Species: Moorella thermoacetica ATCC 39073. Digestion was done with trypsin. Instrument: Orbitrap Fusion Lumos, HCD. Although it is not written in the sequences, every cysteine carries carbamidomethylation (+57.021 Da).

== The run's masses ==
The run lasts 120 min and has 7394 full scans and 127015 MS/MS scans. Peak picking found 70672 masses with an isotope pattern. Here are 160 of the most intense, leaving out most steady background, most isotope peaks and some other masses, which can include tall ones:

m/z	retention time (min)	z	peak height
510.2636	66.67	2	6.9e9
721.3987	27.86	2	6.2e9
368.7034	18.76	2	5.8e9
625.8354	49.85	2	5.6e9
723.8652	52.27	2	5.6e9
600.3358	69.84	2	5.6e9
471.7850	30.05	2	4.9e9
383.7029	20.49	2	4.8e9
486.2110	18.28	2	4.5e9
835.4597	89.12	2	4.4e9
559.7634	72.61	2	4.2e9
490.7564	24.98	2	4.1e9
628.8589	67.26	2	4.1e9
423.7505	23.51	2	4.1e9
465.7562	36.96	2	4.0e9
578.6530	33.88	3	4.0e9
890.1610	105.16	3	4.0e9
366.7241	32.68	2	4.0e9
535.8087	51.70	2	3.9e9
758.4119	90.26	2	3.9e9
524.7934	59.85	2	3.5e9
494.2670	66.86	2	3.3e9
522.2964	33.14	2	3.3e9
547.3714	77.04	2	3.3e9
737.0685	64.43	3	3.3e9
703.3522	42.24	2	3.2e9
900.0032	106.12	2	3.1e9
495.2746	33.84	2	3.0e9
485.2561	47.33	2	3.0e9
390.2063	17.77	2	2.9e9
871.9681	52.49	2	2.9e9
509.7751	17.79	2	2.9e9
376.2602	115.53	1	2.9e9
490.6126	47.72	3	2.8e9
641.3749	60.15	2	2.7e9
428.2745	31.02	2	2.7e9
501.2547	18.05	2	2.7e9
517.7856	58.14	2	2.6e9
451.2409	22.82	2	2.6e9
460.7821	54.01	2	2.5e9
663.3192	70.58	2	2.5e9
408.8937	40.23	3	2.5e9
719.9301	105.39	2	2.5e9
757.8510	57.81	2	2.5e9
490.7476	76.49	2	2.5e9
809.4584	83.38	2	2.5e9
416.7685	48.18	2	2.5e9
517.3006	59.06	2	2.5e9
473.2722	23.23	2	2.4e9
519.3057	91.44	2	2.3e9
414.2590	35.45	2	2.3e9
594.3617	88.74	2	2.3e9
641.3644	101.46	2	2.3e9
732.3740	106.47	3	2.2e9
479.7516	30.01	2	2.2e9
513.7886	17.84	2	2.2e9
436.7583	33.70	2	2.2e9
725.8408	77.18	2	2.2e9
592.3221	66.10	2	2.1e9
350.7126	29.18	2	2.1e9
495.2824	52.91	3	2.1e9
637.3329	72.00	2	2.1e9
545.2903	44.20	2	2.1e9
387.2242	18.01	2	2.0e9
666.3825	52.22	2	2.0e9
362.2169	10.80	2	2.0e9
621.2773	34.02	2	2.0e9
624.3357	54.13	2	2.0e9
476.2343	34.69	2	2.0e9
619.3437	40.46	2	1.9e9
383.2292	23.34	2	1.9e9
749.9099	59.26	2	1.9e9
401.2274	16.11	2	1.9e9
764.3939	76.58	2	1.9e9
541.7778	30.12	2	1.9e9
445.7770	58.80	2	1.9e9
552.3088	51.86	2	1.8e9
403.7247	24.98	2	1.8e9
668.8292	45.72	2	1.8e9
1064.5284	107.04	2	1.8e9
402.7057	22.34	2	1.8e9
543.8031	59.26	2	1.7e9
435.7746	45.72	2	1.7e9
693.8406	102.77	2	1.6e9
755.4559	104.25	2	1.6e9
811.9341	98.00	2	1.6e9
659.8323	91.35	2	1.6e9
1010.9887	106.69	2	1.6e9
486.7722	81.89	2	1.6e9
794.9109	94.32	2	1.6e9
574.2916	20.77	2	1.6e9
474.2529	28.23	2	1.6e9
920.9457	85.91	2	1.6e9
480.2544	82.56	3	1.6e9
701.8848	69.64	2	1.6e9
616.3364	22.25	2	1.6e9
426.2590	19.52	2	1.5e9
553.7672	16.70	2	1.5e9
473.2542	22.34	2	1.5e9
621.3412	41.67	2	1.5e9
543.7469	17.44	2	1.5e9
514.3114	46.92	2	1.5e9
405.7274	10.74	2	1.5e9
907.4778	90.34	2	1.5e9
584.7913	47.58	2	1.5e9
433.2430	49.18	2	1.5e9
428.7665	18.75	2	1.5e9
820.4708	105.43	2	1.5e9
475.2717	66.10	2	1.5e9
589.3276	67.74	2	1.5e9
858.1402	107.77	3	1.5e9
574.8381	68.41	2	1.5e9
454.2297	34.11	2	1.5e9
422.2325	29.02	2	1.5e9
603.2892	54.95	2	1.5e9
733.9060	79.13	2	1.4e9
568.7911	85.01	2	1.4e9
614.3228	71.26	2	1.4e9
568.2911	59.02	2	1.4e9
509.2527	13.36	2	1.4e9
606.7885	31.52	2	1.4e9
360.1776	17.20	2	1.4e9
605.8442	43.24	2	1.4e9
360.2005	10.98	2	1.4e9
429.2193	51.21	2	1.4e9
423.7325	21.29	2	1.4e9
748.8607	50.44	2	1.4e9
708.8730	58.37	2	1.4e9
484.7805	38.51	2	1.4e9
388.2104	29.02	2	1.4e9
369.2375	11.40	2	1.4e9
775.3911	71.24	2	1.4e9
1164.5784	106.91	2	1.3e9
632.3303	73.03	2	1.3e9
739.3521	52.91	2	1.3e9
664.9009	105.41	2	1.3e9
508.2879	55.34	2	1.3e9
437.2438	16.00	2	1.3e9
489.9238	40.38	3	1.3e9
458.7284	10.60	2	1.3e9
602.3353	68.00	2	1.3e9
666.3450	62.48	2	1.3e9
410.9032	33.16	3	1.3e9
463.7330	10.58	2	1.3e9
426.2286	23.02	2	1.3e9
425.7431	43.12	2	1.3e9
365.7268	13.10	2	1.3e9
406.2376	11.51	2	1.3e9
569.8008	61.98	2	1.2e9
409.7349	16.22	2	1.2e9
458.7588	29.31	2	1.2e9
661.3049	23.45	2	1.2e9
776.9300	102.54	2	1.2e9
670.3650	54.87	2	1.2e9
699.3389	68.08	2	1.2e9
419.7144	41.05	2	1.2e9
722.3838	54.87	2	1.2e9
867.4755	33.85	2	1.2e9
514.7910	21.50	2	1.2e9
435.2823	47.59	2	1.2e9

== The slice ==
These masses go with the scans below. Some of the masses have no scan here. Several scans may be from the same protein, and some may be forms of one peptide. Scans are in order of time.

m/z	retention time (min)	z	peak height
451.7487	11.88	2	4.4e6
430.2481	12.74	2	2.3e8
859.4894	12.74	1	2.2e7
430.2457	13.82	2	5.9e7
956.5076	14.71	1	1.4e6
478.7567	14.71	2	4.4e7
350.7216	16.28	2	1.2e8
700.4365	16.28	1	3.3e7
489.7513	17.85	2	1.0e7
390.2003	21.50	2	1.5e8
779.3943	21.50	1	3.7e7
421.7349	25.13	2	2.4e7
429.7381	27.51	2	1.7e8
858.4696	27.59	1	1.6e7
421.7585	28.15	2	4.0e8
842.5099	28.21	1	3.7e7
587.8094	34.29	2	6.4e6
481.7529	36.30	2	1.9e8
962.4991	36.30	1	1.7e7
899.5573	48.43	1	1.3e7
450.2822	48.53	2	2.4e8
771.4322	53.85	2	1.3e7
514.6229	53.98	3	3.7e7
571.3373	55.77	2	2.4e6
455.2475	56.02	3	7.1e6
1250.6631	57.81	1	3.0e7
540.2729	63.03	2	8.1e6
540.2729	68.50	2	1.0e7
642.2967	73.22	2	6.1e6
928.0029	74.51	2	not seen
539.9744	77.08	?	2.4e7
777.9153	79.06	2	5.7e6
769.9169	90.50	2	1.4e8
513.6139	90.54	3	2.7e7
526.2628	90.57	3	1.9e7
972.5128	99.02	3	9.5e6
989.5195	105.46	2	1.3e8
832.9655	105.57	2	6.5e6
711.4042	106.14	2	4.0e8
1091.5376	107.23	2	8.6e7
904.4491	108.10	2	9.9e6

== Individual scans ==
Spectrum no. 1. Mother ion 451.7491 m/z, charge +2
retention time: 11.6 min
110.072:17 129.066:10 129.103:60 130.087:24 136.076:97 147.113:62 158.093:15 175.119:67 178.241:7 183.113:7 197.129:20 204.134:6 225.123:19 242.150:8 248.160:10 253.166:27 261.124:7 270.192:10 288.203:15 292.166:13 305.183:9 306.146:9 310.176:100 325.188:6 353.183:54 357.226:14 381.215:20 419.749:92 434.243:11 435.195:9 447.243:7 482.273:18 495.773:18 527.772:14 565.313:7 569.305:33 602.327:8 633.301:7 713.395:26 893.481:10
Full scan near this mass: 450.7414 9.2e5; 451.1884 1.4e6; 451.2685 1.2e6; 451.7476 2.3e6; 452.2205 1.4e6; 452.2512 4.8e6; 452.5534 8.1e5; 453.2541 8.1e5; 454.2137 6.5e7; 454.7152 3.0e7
Peptide: LRPDM[Oxidation]VR, 0.90
Assignments: {"y1 +R": 175.119, "y5": 633.301, "b2 +LR": 270.192, "b4 +PD": 482.273, "y1-17": 158.093, "y3-64": 357.226, "y5-64": 569.305, "b2-17": 253.166, "b5-64": 565.313, "p-64^2": 419.749}

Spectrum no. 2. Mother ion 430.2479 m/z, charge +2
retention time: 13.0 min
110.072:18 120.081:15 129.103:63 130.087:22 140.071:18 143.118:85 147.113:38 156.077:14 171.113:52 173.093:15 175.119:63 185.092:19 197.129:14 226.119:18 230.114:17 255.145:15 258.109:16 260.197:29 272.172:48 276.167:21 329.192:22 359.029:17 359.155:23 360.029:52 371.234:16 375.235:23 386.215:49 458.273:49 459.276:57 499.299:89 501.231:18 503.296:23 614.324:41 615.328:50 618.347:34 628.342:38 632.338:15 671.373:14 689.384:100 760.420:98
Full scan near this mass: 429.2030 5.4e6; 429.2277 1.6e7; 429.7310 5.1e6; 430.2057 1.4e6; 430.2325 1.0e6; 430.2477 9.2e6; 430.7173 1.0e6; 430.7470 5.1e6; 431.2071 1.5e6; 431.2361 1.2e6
Peptide: VAATQEIK, 0.99
Assignments: {"y1 +K": 147.113, "y2 +I": 260.197, "y5 +TQE": 618.347, "y6 +A": 689.384, "y7 +A": 760.420, "b2 +VA": 171.113, "y1-18": 129.103, "y1-17": 130.087, "y6-18": 671.373, "a2": 143.118, "internal-TQE": 359.155}

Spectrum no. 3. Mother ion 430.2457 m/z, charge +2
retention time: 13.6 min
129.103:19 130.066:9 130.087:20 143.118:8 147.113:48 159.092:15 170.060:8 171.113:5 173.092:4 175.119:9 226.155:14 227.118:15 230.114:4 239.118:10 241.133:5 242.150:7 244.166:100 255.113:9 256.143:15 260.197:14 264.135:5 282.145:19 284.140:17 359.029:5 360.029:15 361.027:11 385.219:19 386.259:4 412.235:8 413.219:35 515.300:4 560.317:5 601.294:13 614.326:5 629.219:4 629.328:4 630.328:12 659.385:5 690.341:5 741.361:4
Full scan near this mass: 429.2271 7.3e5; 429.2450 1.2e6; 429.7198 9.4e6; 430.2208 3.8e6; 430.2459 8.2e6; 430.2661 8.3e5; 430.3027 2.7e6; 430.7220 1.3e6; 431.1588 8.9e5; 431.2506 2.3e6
Same precursor as scan 2. Recurring here: that scan's b2, y1 and y2.
Peptide: VAATQEIK, 0.90
Assignments: {"y1 +K": 147.113, "y2 +I": 260.197, "b2 +VA": 171.113, "b3 +A": 242.150, "y1-18": 129.103, "y1-17": 130.087, "a2": 143.118}

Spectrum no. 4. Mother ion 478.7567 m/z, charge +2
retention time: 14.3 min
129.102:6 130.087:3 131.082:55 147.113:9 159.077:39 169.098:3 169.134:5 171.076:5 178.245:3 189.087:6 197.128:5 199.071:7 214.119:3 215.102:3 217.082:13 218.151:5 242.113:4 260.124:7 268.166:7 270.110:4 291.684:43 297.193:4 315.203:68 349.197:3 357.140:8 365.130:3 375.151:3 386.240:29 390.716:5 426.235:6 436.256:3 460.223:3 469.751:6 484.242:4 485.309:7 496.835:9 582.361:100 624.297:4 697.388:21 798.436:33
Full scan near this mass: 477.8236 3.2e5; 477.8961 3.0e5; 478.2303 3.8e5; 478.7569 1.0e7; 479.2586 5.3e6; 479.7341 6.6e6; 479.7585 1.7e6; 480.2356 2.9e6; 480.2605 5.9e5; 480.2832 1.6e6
Peptide: SATDPVAPAK, 0.99
Assignments: {"y1 +K": 147.113, "y2 +A": 218.151, "y3 +P": 315.203, "y4 +A": 386.240, "y5 +V": 485.309, "y6 +P": 582.361, "y6^2": 291.684, "y7 +D": 697.388, "y7^2": 349.197, "y8 +T": 798.436, "b2 +SA": 159.077, "b3 +T": 260.124, "b4 +D": 375.151, "y1-18": 129.102, "y1-17": 130.087, "y3-18": 297.193, "y8-18^2": 390.716, "y9-18^2": 426.235, "b3-18": 242.113, "b4-18": 357.140, "b7-18": 624.297, "a2": 131.082, "p-18^2": 469.751, "internal-AP": 169.098, "internal-PV-28": 169.134, "internal-TD-28": 189.087, "internal-PV": 197.128, "internal-TD-18": 199.071, "internal-TD": 217.082, "internal-PVA": 268.166, "internal-PVAPA": 436.256}

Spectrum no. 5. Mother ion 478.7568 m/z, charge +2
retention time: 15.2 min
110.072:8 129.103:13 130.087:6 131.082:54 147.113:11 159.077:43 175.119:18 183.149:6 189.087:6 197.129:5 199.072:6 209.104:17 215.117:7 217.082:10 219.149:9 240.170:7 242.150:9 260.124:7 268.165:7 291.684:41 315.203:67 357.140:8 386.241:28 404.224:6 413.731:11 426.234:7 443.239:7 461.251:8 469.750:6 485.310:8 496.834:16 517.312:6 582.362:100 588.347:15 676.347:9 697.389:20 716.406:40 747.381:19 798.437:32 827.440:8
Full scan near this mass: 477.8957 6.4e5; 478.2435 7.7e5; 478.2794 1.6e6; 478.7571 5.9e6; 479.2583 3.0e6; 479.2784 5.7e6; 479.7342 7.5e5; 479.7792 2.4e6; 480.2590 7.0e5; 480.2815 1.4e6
Same precursor as scan 4. Recurring here: that scan's y1, y3, y4, y5, y6, y6^2, y7 and y8.
Peptide: SATDPVAPAK, 0.99
Assignments: {"y1 +K": 147.113, "y3 +PA": 315.203, "y4 +A": 386.241, "y5 +V": 485.310, "y6 +P": 582.362, "y6^2": 291.684, "y7 +D": 697.389, "y8 +T": 798.437, "b2 +SA": 159.077, "b3 +T": 260.124, "y1-18": 129.103, "y1-17": 130.087, "y9-18^2": 426.234, "b4-18": 357.140, "a2": 131.082, "p-18^2": 469.750, "internal-TD-28": 189.087, "internal-PV": 197.129, "internal-TD-18": 199.072, "internal-TD": 217.082, "internal-PVA": 268.165}

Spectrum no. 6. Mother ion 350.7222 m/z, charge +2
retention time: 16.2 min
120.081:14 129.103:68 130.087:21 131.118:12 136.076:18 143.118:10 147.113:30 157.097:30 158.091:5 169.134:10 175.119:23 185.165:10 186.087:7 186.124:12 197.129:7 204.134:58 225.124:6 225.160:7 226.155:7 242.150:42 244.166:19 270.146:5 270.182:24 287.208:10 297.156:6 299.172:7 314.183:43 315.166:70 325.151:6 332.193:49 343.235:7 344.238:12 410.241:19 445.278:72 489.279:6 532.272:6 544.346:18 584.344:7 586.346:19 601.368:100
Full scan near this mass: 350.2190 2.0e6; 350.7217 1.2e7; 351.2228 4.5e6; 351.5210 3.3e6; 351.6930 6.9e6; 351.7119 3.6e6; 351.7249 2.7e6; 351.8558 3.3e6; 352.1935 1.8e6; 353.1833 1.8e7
Peptide: VGVLQGK, 0.99
Assignments: {"y1 +K": 147.113, "y2 +G": 204.134, "y3 +Q": 332.193, "y4 +L": 445.278, "y5 +V": 544.346, "y6 +G": 601.368, "b2 +VG": 157.097, "y1-17": 130.087, "y2-18": 186.124, "y3-18": 314.183, "y3-17": 315.166, "y6-17": 584.344, "a2": 129.103, "internal-QG-28": 158.091, "internal-QG": 186.087, "internal-LQ": 242.150, "internal-GVL": 270.182, "internal-LQG": 299.172}

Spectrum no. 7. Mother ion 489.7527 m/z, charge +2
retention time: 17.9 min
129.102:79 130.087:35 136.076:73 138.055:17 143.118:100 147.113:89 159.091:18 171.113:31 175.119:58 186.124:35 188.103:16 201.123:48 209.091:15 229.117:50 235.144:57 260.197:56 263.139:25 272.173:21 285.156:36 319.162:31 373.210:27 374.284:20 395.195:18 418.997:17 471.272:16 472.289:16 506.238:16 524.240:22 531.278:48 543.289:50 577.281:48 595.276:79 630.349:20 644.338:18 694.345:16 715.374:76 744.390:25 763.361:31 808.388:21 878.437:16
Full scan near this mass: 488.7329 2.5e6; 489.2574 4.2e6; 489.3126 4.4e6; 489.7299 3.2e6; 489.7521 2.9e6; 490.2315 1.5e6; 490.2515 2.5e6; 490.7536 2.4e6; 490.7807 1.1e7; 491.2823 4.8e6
Peptide: GLNVAEM[Oxidation]TK, 0.99
Assignments: {"y1 +K": 147.113, "y3 +M[Oxidation]T": 395.195, "y4 +E": 524.240, "y5 +A": 595.276, "y6 +V": 694.345, "y7 +N": 808.388, "b2 +GL": 171.113, "b3 +N": 285.156, "y1-18": 129.102, "y1-17": 130.087, "y5-64": 531.278, "y6-64": 630.349, "y7-64": 744.390, "a2": 143.118}
Probably mixed in: VYATPEAAR, 2+, precursor 489.26. Ions: y1 175.119, b2 263.139, y5 543.289, y6 644.338, y7 715.374, y8 878.437

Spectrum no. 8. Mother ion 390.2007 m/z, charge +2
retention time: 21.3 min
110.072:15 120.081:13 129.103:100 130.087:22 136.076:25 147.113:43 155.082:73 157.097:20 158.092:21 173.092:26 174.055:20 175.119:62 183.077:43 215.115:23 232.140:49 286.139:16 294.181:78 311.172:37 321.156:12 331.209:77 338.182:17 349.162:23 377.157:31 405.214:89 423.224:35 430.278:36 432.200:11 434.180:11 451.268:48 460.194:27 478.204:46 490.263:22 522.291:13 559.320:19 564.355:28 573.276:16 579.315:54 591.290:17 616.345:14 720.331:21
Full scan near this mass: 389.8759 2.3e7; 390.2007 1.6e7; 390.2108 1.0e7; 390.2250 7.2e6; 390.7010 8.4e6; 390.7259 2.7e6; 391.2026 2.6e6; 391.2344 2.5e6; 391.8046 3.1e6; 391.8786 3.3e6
Peptide: EAGVEFK, 0.99
Assignments: {"y1 +K": 147.113, "y2 +F": 294.181, "y3 +E": 423.224, "y4 +V": 522.291, "y5 +G": 579.315, "y1-18": 129.103, "y1-17": 130.087, "y3-18": 405.214, "b2-18": 183.077, "a2": 173.092, "internal-GVE": 286.139, "imm(F)": 120.081}

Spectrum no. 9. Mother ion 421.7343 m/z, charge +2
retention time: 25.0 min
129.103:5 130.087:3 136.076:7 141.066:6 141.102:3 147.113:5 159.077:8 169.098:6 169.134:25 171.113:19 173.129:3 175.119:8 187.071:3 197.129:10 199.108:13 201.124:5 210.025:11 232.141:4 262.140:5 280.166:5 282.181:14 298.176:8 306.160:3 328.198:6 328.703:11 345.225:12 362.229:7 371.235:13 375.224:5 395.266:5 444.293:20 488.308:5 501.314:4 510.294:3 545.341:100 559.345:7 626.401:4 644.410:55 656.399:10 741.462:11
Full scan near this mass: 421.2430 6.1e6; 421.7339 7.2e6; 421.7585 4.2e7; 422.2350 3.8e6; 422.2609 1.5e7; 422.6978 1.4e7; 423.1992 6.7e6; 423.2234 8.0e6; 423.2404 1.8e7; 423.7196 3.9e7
Peptide: GEPAILDK, 0.90
Assignments: {"y1 +K": 147.113, "y2 +D": 262.140, "y3 +L": 375.224, "y4 +I": 488.308, "y5 +A": 559.345, "y6 +P": 656.399, "y6^2": 328.703, "b2 +GE": 187.071, "y1-18": 129.103, "y1-17": 130.087, "a2": 159.077}
Probably mixed in: TPVTVIGR, 2+, precursor 421.76. Ions: y1 175.119, b2 199.108, y2 232.141, b3 298.176, y3 345.225, y4 444.293, y5 545.341, y6 644.410, y7 741.462

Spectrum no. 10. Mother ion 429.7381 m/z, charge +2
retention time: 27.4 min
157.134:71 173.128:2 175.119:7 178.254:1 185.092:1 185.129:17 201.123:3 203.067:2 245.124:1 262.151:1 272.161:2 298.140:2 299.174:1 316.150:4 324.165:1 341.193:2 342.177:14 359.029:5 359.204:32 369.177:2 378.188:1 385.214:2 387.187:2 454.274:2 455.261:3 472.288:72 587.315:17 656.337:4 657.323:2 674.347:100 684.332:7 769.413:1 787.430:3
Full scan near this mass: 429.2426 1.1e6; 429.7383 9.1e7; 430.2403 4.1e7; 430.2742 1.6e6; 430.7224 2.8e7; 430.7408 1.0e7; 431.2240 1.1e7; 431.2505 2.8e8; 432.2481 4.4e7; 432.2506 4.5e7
Peptide: ALSDLPSR, 0.99
Assignments: {"y1 +R": 175.119, "y2 +S": 262.151, "y3 +P": 359.204, "y4 +L": 472.288, "y5 +D": 587.315, "y6 +S": 674.347, "y7 +L": 787.430, "b2 +AL": 185.129, "b3 +S": 272.161, "b4 +D": 387.187, "y2-17": 245.124, "y3-18": 341.193, "y3-17": 342.177, "y4-18": 454.274, "y4-17": 455.261, "y6-18": 656.337, "y6-17": 657.323, "y7-18^2": 385.214, "b4-18": 369.177, "a2": 157.134, "internal-LS-28": 173.128, "internal-PS": 185.092, "internal-LS": 201.123, "internal-SD": 203.067, "internal-LSD-18": 298.140, "internal-LSD": 316.150}

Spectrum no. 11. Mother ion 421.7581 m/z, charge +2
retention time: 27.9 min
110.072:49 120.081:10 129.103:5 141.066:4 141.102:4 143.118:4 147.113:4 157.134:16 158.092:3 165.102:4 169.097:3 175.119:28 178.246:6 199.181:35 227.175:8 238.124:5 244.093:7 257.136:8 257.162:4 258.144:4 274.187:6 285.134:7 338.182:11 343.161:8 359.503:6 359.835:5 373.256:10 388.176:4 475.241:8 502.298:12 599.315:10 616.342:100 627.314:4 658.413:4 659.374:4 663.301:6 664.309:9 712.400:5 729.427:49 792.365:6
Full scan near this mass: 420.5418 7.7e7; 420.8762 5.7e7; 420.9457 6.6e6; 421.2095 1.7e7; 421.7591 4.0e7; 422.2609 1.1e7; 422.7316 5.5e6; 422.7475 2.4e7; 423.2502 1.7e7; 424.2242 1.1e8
Peptide: ILNEVVR, 0.99
Assignments: {"y1 +R": 175.119, "y2 +V": 274.187, "y3 +V": 373.256, "y4 +E": 502.298, "y5 +N": 616.342, "y6 +L": 729.427, "b2 +IL": 227.175, "y1-17": 158.092, "y2-17": 257.162, "y5-17": 599.315, "y6-17": 712.400, "a2": 199.181, "internal-NE": 244.093, "internal-NEV": 343.161}

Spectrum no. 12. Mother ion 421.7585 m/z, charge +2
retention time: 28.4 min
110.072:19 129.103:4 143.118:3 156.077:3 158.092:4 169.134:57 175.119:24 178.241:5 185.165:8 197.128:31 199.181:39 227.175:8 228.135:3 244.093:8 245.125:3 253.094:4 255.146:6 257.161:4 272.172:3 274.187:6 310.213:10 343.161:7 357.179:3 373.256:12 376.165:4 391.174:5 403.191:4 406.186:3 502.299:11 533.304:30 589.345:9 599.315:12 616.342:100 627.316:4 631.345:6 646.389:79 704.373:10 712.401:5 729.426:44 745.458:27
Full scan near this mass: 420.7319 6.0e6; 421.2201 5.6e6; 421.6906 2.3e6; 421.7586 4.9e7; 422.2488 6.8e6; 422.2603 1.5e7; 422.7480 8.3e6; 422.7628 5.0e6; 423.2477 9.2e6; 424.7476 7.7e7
The same precursor as scan 11 and at about the same time. Shared peaks include that scan's b2, y1, y2, y3, y4, y5 and y6.
Peptide: ILNEVVR, 0.99
Assignments: {"y1 +R": 175.119, "y2 +V": 274.187, "y3 +V": 373.256, "y4 +E": 502.299, "y5 +N": 616.342, "y6 +L": 729.426, "b2 +IL": 227.175, "y1-17": 158.092, "y2-17": 257.161, "y5-17": 599.315, "y6-17": 712.401, "a2": 199.181, "internal-LN": 228.135, "internal-NE": 244.093, "internal-NEV": 343.161, "internal-LNE": 357.179}

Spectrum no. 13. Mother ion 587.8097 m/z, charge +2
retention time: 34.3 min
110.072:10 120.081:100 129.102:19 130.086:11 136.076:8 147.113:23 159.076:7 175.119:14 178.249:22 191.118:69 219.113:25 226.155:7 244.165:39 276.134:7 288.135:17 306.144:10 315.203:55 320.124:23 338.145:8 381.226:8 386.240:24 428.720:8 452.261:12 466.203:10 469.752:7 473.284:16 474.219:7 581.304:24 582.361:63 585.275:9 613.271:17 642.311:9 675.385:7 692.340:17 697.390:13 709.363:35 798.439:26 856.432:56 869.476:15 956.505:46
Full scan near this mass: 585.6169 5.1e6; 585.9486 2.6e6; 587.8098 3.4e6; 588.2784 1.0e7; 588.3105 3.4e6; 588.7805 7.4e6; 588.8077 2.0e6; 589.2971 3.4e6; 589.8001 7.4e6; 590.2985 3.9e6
Relative to scan 5, the neutral mass is about 218.11 Da heavier. Shared peaks include that scan's y1, y3, y4, y6, y7 and y8.
Peptide: AFSATDPVAPAK, 0.98
Assignments: {"y1 +K": 147.113, "y3 +PA": 315.203, "y4 +A": 386.240, "y6 +PV": 582.361, "y7 +D": 697.390, "y8 +T": 798.439, "y9 +A": 869.476, "y10 +S": 956.505, "b2 +AF": 219.113, "b3 +S": 306.144, "y1-18": 129.102, "y1-17": 130.086, "y10-18^2": 469.752, "b3-18": 288.135, "a2": 191.118, "internal-SA": 159.076, "imm(F)": 120.081}

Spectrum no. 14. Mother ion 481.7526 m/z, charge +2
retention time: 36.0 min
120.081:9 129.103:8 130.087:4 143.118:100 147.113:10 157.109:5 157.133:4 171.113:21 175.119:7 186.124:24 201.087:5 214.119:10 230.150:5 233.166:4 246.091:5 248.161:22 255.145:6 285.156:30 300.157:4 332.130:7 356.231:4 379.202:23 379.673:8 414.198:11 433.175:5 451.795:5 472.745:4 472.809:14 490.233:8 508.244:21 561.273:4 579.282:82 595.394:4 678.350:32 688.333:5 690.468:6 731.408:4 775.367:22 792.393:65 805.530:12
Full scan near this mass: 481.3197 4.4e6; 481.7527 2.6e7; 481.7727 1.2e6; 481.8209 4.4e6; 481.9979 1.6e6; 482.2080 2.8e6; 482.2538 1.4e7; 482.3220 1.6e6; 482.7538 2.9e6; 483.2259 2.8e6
Against scan 7, this peptide measures about 16.00 Da lighter. Shared peaks include scan 7's b2, b3 and y1. Moved by the same mass: that scan's y3 to 379.202, y4 to 508.244, y5 to 579.282, y6 to 678.350, y7 to 792.393.
Peptide: GLNVAEMTK, 0.99
Assignments: {"y1 +K": 147.113, "y2 +T": 248.161, "y3 +M": 379.202, "y4 +E": 508.244, "y5 +A": 579.282, "y6 +V": 678.350, "y7 +N": 792.393, "b2 +GL": 171.113, "b3 +N": 285.156, "y1-18": 129.103, "y1-17": 130.087, "y2-18": 230.150, "y4-18": 490.233, "y5-18": 561.273, "y7-17": 775.367, "a2": 143.118, "p-18^2": 472.745, "internal-NV-28": 186.124, "internal-AE": 201.087, "internal-NV": 214.119, "internal-VAE": 300.157, "internal-AEM": 332.130, "internal-NVAE": 414.198, "internal-AEMT": 433.175}

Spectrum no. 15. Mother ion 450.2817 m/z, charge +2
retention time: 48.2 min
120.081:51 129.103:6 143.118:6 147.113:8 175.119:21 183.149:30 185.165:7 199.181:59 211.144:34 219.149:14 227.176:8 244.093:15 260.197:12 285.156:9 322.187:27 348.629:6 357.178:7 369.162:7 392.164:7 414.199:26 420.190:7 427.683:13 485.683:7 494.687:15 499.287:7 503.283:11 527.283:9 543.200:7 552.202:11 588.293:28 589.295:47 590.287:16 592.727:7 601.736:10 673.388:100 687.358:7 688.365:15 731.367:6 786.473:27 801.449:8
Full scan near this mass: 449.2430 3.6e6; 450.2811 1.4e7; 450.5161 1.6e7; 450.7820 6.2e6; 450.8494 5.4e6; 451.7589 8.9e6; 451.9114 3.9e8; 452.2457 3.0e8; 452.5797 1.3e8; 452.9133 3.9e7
Peptide: IIGINEIK, 0.99
Assignments: {"y1 +K": 147.113, "y2 +I": 260.197, "y4 +NE": 503.283, "y6 +GI": 673.388, "y7 +I": 786.473, "b2 +II": 227.176, "y1-18": 129.103, "a2": 199.181, "internal-GIN": 285.156, "internal-INE": 357.178, "internal-GINE": 414.199}

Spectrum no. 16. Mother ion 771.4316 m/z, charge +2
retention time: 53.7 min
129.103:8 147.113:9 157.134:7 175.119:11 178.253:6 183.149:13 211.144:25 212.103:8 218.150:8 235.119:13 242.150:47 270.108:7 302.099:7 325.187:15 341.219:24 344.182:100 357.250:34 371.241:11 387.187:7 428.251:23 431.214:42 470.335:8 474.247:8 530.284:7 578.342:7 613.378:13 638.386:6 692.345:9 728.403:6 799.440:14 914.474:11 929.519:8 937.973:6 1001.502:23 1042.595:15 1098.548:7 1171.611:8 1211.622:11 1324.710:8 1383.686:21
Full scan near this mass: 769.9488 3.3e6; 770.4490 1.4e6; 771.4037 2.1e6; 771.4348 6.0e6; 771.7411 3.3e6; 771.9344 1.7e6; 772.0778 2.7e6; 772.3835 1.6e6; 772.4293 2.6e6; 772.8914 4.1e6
Peptide: ALSDLPSREELLAK, 0.90
Assignments: {"y1 +K": 147.113, "y2 +A": 218.150, "y9": 1042.595, "y10^2 +L": 578.342, "b4": 387.187, "b10": 1098.548, "b11 +L": 1211.622, "b12 +L": 1324.710, "y1-18": 129.103, "a2": 157.134}

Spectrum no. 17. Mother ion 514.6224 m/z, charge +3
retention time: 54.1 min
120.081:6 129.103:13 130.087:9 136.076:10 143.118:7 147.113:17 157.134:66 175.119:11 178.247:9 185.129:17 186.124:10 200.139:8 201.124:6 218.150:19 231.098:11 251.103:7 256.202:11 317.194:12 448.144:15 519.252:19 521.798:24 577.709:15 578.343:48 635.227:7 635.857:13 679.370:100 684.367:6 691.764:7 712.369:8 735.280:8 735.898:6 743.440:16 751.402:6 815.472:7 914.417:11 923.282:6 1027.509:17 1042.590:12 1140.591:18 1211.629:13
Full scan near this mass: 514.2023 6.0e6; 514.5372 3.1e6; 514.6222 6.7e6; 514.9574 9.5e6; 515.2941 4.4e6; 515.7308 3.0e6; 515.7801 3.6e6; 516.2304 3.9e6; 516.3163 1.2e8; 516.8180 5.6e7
The same neutral mass as scan 16, in a different charge state and at about the same time. Shared peaks include that scan's b11, y1, y2, y9 and y10^2.
Peptide: ALSDLPSREELLAK, 0.99
Assignments: {"y1 +K": 147.113, "y2 +A": 218.150, "y9": 1042.590, "y9^2": 521.798, "y10^2 +L": 578.343, "y11^2 +D": 635.857, "y12^2 +S": 679.370, "b2 +AL": 185.129, "b11": 1211.629, "y1-18": 129.103, "y1-17": 130.087, "y2-18": 200.139, "y2-17": 201.124, "a2": 157.134}

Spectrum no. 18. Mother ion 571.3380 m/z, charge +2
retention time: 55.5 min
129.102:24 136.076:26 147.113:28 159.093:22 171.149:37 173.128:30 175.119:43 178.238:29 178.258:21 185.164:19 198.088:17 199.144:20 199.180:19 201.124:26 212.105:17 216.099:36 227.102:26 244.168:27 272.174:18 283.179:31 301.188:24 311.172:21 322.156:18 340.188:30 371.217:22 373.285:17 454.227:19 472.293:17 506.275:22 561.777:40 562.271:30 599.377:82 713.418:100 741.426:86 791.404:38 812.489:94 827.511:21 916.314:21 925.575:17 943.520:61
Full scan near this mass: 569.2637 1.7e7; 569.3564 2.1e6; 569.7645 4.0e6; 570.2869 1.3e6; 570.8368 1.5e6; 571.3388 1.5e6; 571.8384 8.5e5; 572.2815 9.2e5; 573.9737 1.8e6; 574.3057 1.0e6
Peptide: VVTTPEVAAVR, 0.30
Assignments: {"y1 +R": 175.119, "y7": 741.426, "y7^2": 371.217, "y9 +TT": 943.520, "b2 +VV": 199.144, "a2": 171.149}

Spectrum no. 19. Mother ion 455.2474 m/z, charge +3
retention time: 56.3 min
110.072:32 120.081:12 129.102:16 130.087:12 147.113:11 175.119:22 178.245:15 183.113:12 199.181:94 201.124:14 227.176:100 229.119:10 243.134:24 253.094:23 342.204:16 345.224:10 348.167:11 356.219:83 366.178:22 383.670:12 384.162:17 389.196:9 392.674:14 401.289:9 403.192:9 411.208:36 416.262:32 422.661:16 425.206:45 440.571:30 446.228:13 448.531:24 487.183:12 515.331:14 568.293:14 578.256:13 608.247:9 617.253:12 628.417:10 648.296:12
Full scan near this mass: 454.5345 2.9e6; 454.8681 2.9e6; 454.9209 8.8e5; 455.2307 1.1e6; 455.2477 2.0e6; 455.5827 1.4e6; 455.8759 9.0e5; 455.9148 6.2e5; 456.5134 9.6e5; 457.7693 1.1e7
Peptide: ALVVTTPEVAAVR with a calcium ion in place of two protons (+37.947 Da); the site is not settled, 0.40
Assignments: {"y1 +R": 175.119, "y3 +AV": 345.224, "y4 +A": 416.262, "y5 +V": 515.331}

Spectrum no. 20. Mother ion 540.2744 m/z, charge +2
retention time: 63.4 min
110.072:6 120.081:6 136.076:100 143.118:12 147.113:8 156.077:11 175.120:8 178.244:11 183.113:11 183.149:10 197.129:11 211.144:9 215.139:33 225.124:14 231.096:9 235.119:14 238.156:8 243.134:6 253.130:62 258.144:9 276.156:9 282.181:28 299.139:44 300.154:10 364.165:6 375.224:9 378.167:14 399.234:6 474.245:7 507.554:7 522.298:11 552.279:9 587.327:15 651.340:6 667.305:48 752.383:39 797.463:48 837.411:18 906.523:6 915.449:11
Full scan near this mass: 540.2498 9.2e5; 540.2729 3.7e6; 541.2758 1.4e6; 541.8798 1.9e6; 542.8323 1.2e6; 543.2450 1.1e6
Peptide: ELGLDGLEPH, 0.99
Assignments: {"y1 +H": 156.077, "y2 +P": 253.130, "y5 +GLE": 552.279, "y6 +D": 667.305, "y8 +GL": 837.411, "b2 +EL": 243.134, "b3 +G": 300.154, "y2-18": 235.119, "y3-18": 364.165, "b2-18": 225.124, "a2": 215.139, "imm(H)": 110.072}

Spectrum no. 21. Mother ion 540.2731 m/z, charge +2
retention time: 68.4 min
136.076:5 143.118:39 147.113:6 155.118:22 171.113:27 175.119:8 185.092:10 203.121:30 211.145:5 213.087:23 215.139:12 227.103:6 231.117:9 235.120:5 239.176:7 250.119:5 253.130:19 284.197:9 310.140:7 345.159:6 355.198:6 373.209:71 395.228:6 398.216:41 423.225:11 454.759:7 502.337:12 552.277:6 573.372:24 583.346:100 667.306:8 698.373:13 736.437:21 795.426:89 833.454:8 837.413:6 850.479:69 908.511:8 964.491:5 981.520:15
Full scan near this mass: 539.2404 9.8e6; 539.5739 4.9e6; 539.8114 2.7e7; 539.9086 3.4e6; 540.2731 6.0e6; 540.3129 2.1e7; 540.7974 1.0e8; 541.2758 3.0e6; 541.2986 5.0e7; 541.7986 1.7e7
The same precursor as scan 20, but 5 min later. Shared peaks include scan 20's y2, y5, y6 and y8.
Peptide: ELGLDGLEPH, 0.90
Assignments: {"y2 +PH": 253.130, "y5 +GLE": 552.277, "y6 +D": 667.306, "y8 +GL": 837.413, "b7": 698.373, "y2-18": 235.120, "b4-18": 395.228, "a2": 215.139}

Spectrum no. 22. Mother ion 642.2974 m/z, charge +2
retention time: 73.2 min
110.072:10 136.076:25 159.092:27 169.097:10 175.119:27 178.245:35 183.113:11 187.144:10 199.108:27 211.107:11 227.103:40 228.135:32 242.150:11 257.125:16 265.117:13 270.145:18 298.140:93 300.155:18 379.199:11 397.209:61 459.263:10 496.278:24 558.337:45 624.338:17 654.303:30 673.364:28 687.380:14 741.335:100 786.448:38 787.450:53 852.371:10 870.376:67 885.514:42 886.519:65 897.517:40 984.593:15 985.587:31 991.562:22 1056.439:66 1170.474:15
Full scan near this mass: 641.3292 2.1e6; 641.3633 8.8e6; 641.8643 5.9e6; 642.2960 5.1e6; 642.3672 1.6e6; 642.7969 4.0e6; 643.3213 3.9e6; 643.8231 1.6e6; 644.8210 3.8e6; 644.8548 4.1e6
Peptide: INWESGGFMSR, 0.99
Assignments: {"y1 +R": 175.119, "y6": 654.303, "y7 +S": 741.335, "y8 +E": 870.376, "b2 +IN": 228.135, "y8-18": 852.371, "b2-17": 211.107, "imm(W)": 159.092}

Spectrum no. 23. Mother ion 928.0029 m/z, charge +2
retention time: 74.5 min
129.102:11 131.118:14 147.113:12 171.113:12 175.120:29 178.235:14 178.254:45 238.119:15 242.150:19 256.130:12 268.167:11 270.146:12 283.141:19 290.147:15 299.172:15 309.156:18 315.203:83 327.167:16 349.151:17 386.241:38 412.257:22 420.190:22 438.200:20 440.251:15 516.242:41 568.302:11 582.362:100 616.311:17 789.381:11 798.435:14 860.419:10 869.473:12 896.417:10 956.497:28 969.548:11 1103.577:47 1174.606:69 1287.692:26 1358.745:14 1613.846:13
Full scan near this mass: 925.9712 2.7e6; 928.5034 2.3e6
Against scan 13, the neutral mass is about 680.39 Da heavier. Recurring here: scan 13's y1, y3, y4, y6, y8, y9 and y10.
Peptide: LQGPTAIAFSATDPVAPAK, 0.99
Assignments: {"y1 +K": 147.113, "y3 +PA": 315.203, "y4 +A": 386.241, "y6 +PV": 582.362, "y8 +TD": 798.435, "y9 +A": 869.473, "y10 +S": 956.497, "y11 +F": 1103.577, "y12 +A": 1174.606, "y13 +I": 1287.692, "y14 +A": 1358.745, "y17 +GPT": 1613.846, "b2 +LQ": 242.150, "b3 +G": 299.172, "b6 +PTA": 568.302, "y1-18": 129.102, "internal-VA": 171.113, "internal-GPT-18": 238.119, "internal-GPT": 256.130, "internal-PVA": 268.167, "internal-PTA": 270.146, "internal-QGP": 283.141, "internal-GPTA": 327.167}

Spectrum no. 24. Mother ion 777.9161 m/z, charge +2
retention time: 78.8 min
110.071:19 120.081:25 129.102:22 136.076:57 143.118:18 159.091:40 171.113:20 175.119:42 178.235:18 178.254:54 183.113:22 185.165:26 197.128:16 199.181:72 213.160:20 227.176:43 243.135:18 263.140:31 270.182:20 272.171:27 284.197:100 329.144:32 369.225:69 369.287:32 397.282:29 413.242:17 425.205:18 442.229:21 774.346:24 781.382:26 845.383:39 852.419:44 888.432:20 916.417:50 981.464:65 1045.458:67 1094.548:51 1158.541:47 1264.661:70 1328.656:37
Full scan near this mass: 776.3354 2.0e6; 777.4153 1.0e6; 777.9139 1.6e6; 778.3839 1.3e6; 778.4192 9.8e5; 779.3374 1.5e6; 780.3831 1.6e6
Peptide: IIGLLEAAEM[Oxidation]EPPR, 0.99
Assignments: {"y1 +R": 175.119, "y2 +P": 272.171, "y3 +P": 369.225, "y6 +EM[Oxidation]E": 774.346, "y7 +A": 845.383, "y8 +A": 916.417, "y9 +E": 1045.458, "y10 +L": 1158.541, "y12 +GL": 1328.656, "b2 +II": 227.176, "b3 +G": 284.197, "b4 +L": 397.282, "y7-64": 781.382, "y8-64": 852.419, "y9-64": 981.464, "y10-64": 1094.548, "y12-64": 1264.661, "a2": 199.181, "a4": 369.287, "internal-IG-28": 143.118, "internal-IG": 171.113, "internal-LE": 243.135, "internal-GLLE": 413.242}

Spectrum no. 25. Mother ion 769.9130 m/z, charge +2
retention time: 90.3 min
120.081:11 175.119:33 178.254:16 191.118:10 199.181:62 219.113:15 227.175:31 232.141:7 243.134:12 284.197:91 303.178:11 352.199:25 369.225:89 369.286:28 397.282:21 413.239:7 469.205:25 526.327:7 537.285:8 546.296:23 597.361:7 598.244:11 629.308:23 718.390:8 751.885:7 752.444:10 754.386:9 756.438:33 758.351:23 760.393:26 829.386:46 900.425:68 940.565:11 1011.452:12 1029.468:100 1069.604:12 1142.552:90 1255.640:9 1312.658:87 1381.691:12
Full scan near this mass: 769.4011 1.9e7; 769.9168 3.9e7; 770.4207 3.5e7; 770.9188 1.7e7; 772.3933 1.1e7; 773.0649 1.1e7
Compared with scan 24, this peptide measures about 16.01 Da lighter. The peaks in common include scan 24's b2, b3, b4, y1 and y3. Shifted by that mass: scan 24's y6 to 758.351, y7 to 829.386, y8 to 900.425, y9 to 1029.468, y10 to 1142.552.
Peptide: IIGLLEAAEMEPPR, 0.90
Assignments: {"y1 +R": 175.119, "y3 +PP": 369.225, "y5 +ME": 629.308, "y6 +E": 758.351, "y7 +A": 829.386, "y8 +A": 900.425, "y9 +E": 1029.468, "y10 +L": 1142.552, "y11 +L": 1255.640, "y12 +G": 1312.658, "b2 +II": 227.175, "b3 +G": 284.197, "b4 +L": 397.282, "y3-17": 352.199, "y9-18": 1011.452, "a2": 199.181, "a4": 369.286, "internal-LE": 243.134, "internal-GLLE": 413.239}

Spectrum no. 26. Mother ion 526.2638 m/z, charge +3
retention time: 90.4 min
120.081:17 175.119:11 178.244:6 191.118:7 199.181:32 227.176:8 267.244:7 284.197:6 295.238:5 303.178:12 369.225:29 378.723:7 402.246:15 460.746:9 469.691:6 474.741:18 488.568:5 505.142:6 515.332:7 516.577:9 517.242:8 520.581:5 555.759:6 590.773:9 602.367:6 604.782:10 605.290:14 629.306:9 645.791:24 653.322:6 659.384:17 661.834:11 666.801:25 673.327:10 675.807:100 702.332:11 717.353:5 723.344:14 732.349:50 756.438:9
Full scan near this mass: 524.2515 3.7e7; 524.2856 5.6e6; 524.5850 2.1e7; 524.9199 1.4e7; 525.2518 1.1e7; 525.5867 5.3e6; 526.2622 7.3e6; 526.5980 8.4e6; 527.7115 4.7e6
Peptide: IIGLLEAAEMEPPR and a calcium ion in place of two protons (+37.947 Da), position not fixed by the fragments, 0.40
Assignments: {"y1 +R": 175.119, "y3 +PP": 369.225, "y5 +ME": 629.306, "y12^2": 675.807, "y13^2 +I": 732.349, "y13^3": 488.568, "b2 +II": 227.176, "b3 +G": 284.197, "y12-18^2": 666.801, "y13-18^2": 723.344, "a2": 199.181}

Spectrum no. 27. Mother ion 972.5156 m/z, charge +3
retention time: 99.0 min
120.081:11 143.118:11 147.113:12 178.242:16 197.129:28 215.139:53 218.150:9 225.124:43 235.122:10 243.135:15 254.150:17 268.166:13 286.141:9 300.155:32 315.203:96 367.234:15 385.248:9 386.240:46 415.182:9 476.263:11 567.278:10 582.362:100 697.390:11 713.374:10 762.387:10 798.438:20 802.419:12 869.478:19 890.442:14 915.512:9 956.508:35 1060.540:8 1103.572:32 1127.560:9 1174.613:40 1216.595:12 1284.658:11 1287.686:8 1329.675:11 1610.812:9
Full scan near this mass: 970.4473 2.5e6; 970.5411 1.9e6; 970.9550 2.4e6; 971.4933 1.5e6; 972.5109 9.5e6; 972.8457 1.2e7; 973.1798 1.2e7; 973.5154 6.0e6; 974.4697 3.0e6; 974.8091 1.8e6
Relative to scan 23, this peptide measures about 1060.53 Da heavier. Shared peaks include that scan's y3, y4, y6, y8, y9, y10, y11 and y13.
Peptide: ELGLDGLEPHLQGPTAIAFSATDPVAPAK, 0.99
Assignments: {"y1 +K": 147.113, "y2 +A": 218.150, "y3 +P": 315.203, "y4 +A": 386.240, "y6 +PV": 582.362, "y7 +D": 697.390, "y8 +T": 798.438, "y9 +A": 869.478, "y10 +S": 956.508, "y11 +F": 1103.572, "y13 +IA": 1287.686, "b2 +EL": 243.135, "b3 +G": 300.155, "b11": 1174.613, "b2-18": 225.124, "b6-18": 567.278, "b12-18": 1284.658, "b16-18": 1610.812, "a2": 215.139, "internal-PV": 197.129, "internal-PH": 235.122, "internal-PVA": 268.166, "internal-GLD": 286.141, "internal-DGLE": 415.182, "internal-PHLQ": 476.263, "imm(F)": 120.081}

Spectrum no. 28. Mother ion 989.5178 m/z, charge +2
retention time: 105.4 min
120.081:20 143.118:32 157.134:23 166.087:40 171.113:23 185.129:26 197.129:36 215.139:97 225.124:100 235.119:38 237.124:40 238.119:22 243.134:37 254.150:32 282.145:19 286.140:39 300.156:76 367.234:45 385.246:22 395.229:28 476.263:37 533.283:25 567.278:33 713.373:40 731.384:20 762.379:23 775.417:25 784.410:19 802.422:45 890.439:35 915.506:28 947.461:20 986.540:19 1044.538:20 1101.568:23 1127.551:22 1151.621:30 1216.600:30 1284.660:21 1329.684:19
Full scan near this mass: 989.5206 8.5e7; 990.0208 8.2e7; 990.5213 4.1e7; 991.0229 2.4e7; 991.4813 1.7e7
Compared with scan 20, this peptide measures about 898.49 Da heavier. The peaks in common include that scan's b2 and b3. Moved by the same mass: that scan's y2 to 1151.621 (y11 here).
Peptide: ELGLDGLEPHLQGPTAIAF, 0.90
Assignments: {"y1 +F": 166.087, "y2 +A": 237.124, "y11": 1151.621, "b2 +EL": 243.134, "b3 +G": 300.156, "b2-18": 225.124, "b3-18": 282.145, "b4-18": 395.229, "b6-18": 567.278, "b12-18": 1284.660, "a2": 215.139, "internal-LG-28": 143.118, "internal-AI-28": 157.134, "internal-LG": 171.113, "internal-AI": 185.129, "internal-PH": 235.119, "internal-GLD": 286.140, "internal-PHLQ": 476.263, "internal-PHLQG": 533.283, "imm(F)": 120.081}

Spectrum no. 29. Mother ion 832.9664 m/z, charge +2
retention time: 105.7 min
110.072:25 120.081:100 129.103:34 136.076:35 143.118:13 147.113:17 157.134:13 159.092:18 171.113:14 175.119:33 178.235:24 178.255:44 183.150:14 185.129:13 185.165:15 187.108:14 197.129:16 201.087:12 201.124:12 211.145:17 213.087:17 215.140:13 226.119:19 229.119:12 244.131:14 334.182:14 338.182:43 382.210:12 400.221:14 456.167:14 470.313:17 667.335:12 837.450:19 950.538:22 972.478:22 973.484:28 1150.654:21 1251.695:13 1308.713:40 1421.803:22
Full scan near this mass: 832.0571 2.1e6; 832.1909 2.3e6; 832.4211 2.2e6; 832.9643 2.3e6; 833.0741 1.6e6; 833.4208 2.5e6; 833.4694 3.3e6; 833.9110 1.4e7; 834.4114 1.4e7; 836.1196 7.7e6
Peptide: DKLGTSILSILADYR, 0.99
Assignments: {"y1 +R": 175.119, "y2 +Y": 338.182, "y7": 837.450, "y8 +L": 950.538, "y10 +SI": 1150.654, "y11 +T": 1251.695, "y12 +G": 1308.713, "y13 +L": 1421.803, "b2 +DK": 244.131, "b2-18": 226.119, "imm(Y)": 136.076}

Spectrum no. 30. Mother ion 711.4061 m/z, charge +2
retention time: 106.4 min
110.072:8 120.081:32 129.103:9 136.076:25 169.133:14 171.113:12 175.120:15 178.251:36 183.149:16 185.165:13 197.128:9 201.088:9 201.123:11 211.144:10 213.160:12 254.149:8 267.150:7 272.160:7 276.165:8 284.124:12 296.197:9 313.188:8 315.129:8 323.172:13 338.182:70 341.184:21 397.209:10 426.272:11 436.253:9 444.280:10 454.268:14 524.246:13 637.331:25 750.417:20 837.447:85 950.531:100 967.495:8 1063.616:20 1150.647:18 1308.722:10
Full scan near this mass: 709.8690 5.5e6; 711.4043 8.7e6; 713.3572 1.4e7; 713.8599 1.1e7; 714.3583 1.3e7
Against scan 29, this peptide measures about 243.12 Da lighter. The peaks in common include that scan's y1, y2, y7, y8, y10 and y12.
Peptide: LGTSILSILADYR, 0.99
Assignments: {"y1 +R": 175.120, "y2 +Y": 338.182, "y4 +AD": 524.246, "y5 +L": 637.331, "y6 +I": 750.417, "y7 +S": 837.447, "y8 +L": 950.531, "y9 +I": 1063.616, "y10 +S": 1150.647, "y12 +GT": 1308.722, "b2 +LG": 171.113, "b3 +T": 272.160, "b3-18": 254.149, "b4-18": 341.184, "b5-18": 454.268, "internal-SI": 201.123, "imm(Y)": 136.076}

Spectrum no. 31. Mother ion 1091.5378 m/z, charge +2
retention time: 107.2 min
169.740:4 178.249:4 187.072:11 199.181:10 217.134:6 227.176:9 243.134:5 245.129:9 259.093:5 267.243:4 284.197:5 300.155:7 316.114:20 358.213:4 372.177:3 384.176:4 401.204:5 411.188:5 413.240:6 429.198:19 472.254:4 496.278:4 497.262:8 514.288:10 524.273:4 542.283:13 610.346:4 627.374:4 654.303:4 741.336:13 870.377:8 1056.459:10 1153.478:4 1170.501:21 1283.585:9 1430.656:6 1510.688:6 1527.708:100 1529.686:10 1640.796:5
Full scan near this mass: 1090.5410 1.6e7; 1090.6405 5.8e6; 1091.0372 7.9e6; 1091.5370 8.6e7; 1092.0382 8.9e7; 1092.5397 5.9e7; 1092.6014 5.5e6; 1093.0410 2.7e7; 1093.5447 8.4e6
Against scan 22, the neutral mass is about 898.48 Da heavier. The peaks in common include that scan's y6, y7 and y8.
Peptide: LLGEEIPFINWESGGFMSR, 0.99
Assignments: {"y6": 654.303, "y7 +S": 741.336, "y8 +E": 870.377, "y9 +W": 1056.459, "y10 +N": 1170.501, "y11 +I": 1283.585, "y12 +F": 1430.656, "y13 +P": 1527.708, "y14 +I": 1640.796, "b2 +LL": 227.176, "b3 +G": 284.197, "b4 +E": 413.240, "b5 +E": 542.283, "y10-17": 1153.478, "y13-17": 1510.688, "b5-18": 524.273, "a2": 199.181, "a5": 514.288, "internal-GE": 187.072, "internal-PF-28": 217.134, "internal-EI": 243.134, "internal-PF": 245.129, "internal-EE": 259.093, "internal-LGE": 300.155, "internal-GEE": 316.114, "internal-IPF": 358.213, "internal-EEI": 372.177, "internal-LGEE": 429.198, "internal-PFIN": 472.254}

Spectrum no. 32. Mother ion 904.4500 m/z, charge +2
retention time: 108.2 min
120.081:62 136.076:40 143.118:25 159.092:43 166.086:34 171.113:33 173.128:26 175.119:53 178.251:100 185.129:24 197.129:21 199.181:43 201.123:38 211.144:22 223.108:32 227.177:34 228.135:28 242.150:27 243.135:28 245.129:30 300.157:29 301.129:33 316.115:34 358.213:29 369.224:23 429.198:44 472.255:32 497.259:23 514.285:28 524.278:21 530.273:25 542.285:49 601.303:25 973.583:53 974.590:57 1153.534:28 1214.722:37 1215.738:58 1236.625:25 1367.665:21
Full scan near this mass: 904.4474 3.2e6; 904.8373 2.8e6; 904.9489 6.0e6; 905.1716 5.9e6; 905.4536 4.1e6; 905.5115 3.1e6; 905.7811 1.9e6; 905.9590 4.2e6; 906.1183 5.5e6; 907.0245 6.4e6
Compared with scan 31, this peptide measures about 374.18 Da lighter. The peaks in common include that scan's b2 and b5. Shifted by that mass: scan 31's y13 to 1153.534 (y10 here).
Peptide: LLGEEIPFINWESGGF, 0.85
Assignments: {"y1 +F": 166.086, "y2 +G": 223.108, "y10": 1153.534, "b2 +LL": 227.177, "b5 +GEE": 542.285, "b5-18": 524.278, "a2": 199.181, "a5": 514.285, "internal-LGE": 300.157, "internal-GEE": 316.115, "internal-IPF": 358.213, "internal-LGEE": 429.198, "internal-PFIN": 472.255, "imm(F)": 120.081, "imm(W)": 159.092}

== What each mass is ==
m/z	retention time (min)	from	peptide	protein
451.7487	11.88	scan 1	LRPDM[Oxidation]VR	Septum site-determining protein MinD (Q2RL17)
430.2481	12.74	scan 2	VAATQEIK	rplJ
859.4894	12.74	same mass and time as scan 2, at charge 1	VAATQEIK	rplJ
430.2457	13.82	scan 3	VAATQEIK	rplJ
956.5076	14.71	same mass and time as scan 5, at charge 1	SATDPVAPAK	rplJ
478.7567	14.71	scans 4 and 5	SATDPVAPAK	rplJ
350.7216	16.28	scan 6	VGVLQGK	rplJ
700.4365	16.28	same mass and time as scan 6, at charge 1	VGVLQGK	rplJ
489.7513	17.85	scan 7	GLNVAEM[Oxidation]TK	rplJ
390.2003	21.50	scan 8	EAGVEFK	rplJ
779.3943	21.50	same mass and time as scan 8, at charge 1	EAGVEFK	rplJ
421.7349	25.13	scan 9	GEPAILDK	Septum site-determining protein MinD (Q2RL17)
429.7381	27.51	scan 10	ALSDLPSR	rplJ
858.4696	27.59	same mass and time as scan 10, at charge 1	ALSDLPSR	rplJ
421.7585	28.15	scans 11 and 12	ILNEVVR	rplJ
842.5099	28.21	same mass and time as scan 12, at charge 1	ILNEVVR	rplJ
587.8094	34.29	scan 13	AFSATDPVAPAK	rplJ
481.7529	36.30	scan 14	GLNVAEMTK	rplJ
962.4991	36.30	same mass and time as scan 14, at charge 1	GLNVAEMTK	rplJ
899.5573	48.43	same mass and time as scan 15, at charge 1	IIGINEIK	rplJ
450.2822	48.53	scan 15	IIGINEIK	rplJ
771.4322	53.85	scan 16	ALSDLPSREELLAK	rplJ
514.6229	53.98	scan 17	ALSDLPSREELLAK	rplJ
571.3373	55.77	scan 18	VVTTPEVAAVR (only a guess)	Septum site-determining protein MinD (Q2RL17), if the peptide is right
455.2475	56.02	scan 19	ALVVTTPEVAAVR with a calcium ion in place of two protons (+37.947 Da); the site is not settled (only a guess)	Septum site-determining protein MinD (Q2RL17), if the peptide is right
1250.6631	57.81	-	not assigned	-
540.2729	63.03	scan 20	ELGLDGLEPH	rplJ
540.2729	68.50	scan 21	ELGLDGLEPH	rplJ
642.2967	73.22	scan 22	INWESGGFMSR	Septum site-determining protein MinD (Q2RL17)
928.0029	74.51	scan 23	LQGPTAIAFSATDPVAPAK	rplJ
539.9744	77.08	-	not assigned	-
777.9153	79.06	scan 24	IIGLLEAAEM[Oxidation]EPPR	Septum site-determining protein MinD (Q2RL17)
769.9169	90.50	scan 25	IIGLLEAAEMEPPR	Septum site-determining protein MinD (Q2RL17)
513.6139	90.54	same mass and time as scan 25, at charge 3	IIGLLEAAEMEPPR	Septum site-determining protein MinD (Q2RL17)
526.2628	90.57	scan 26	IIGLLEAAEMEPPR + a calcium ion in place of two protons (+37.947 Da) (site open) (only a guess)	Septum site-determining protein MinD (Q2RL17), if the peptide is right
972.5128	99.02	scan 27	ELGLDGLEPHLQGPTAIAFSATDPVAPAK	rplJ
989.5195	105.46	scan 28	ELGLDGLEPHLQGPTAIAF	rplJ
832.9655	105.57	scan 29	DKLGTSILSILADYR	rplJ
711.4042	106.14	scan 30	LGTSILSILADYR	rplJ
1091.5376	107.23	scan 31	LLGEEIPFINWESGGFMSR	Septum site-determining protein MinD (Q2RL17)
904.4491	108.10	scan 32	LLGEEIPFINWESGGF	Septum site-determining protein MinD (Q2RL17)

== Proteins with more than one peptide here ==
- Scans 1, 9, 22, 24, 25, 31 and 32: 6 peptides of Septum site-determining protein MinD (Moth_0542, Q2RL17). These scans cover residues 155-168, 174-180, 215-222 and 237-255 of its 263 residues. Scans 18, 19 and 26 may belong here too.
- Scans 2, 3, 4, 5, 6, 7, 8, 10, 11, 12, 13, 14, 15, 16, 17, 20, 21, 23, 27, 28, 29 and 30: 16 peptides of Large ribosomal subunit protein uL10 (rplJ, Q2RFN7). These scans cover residues 9-40, 47-53, 66-101 and 110-138 of its 176 residues.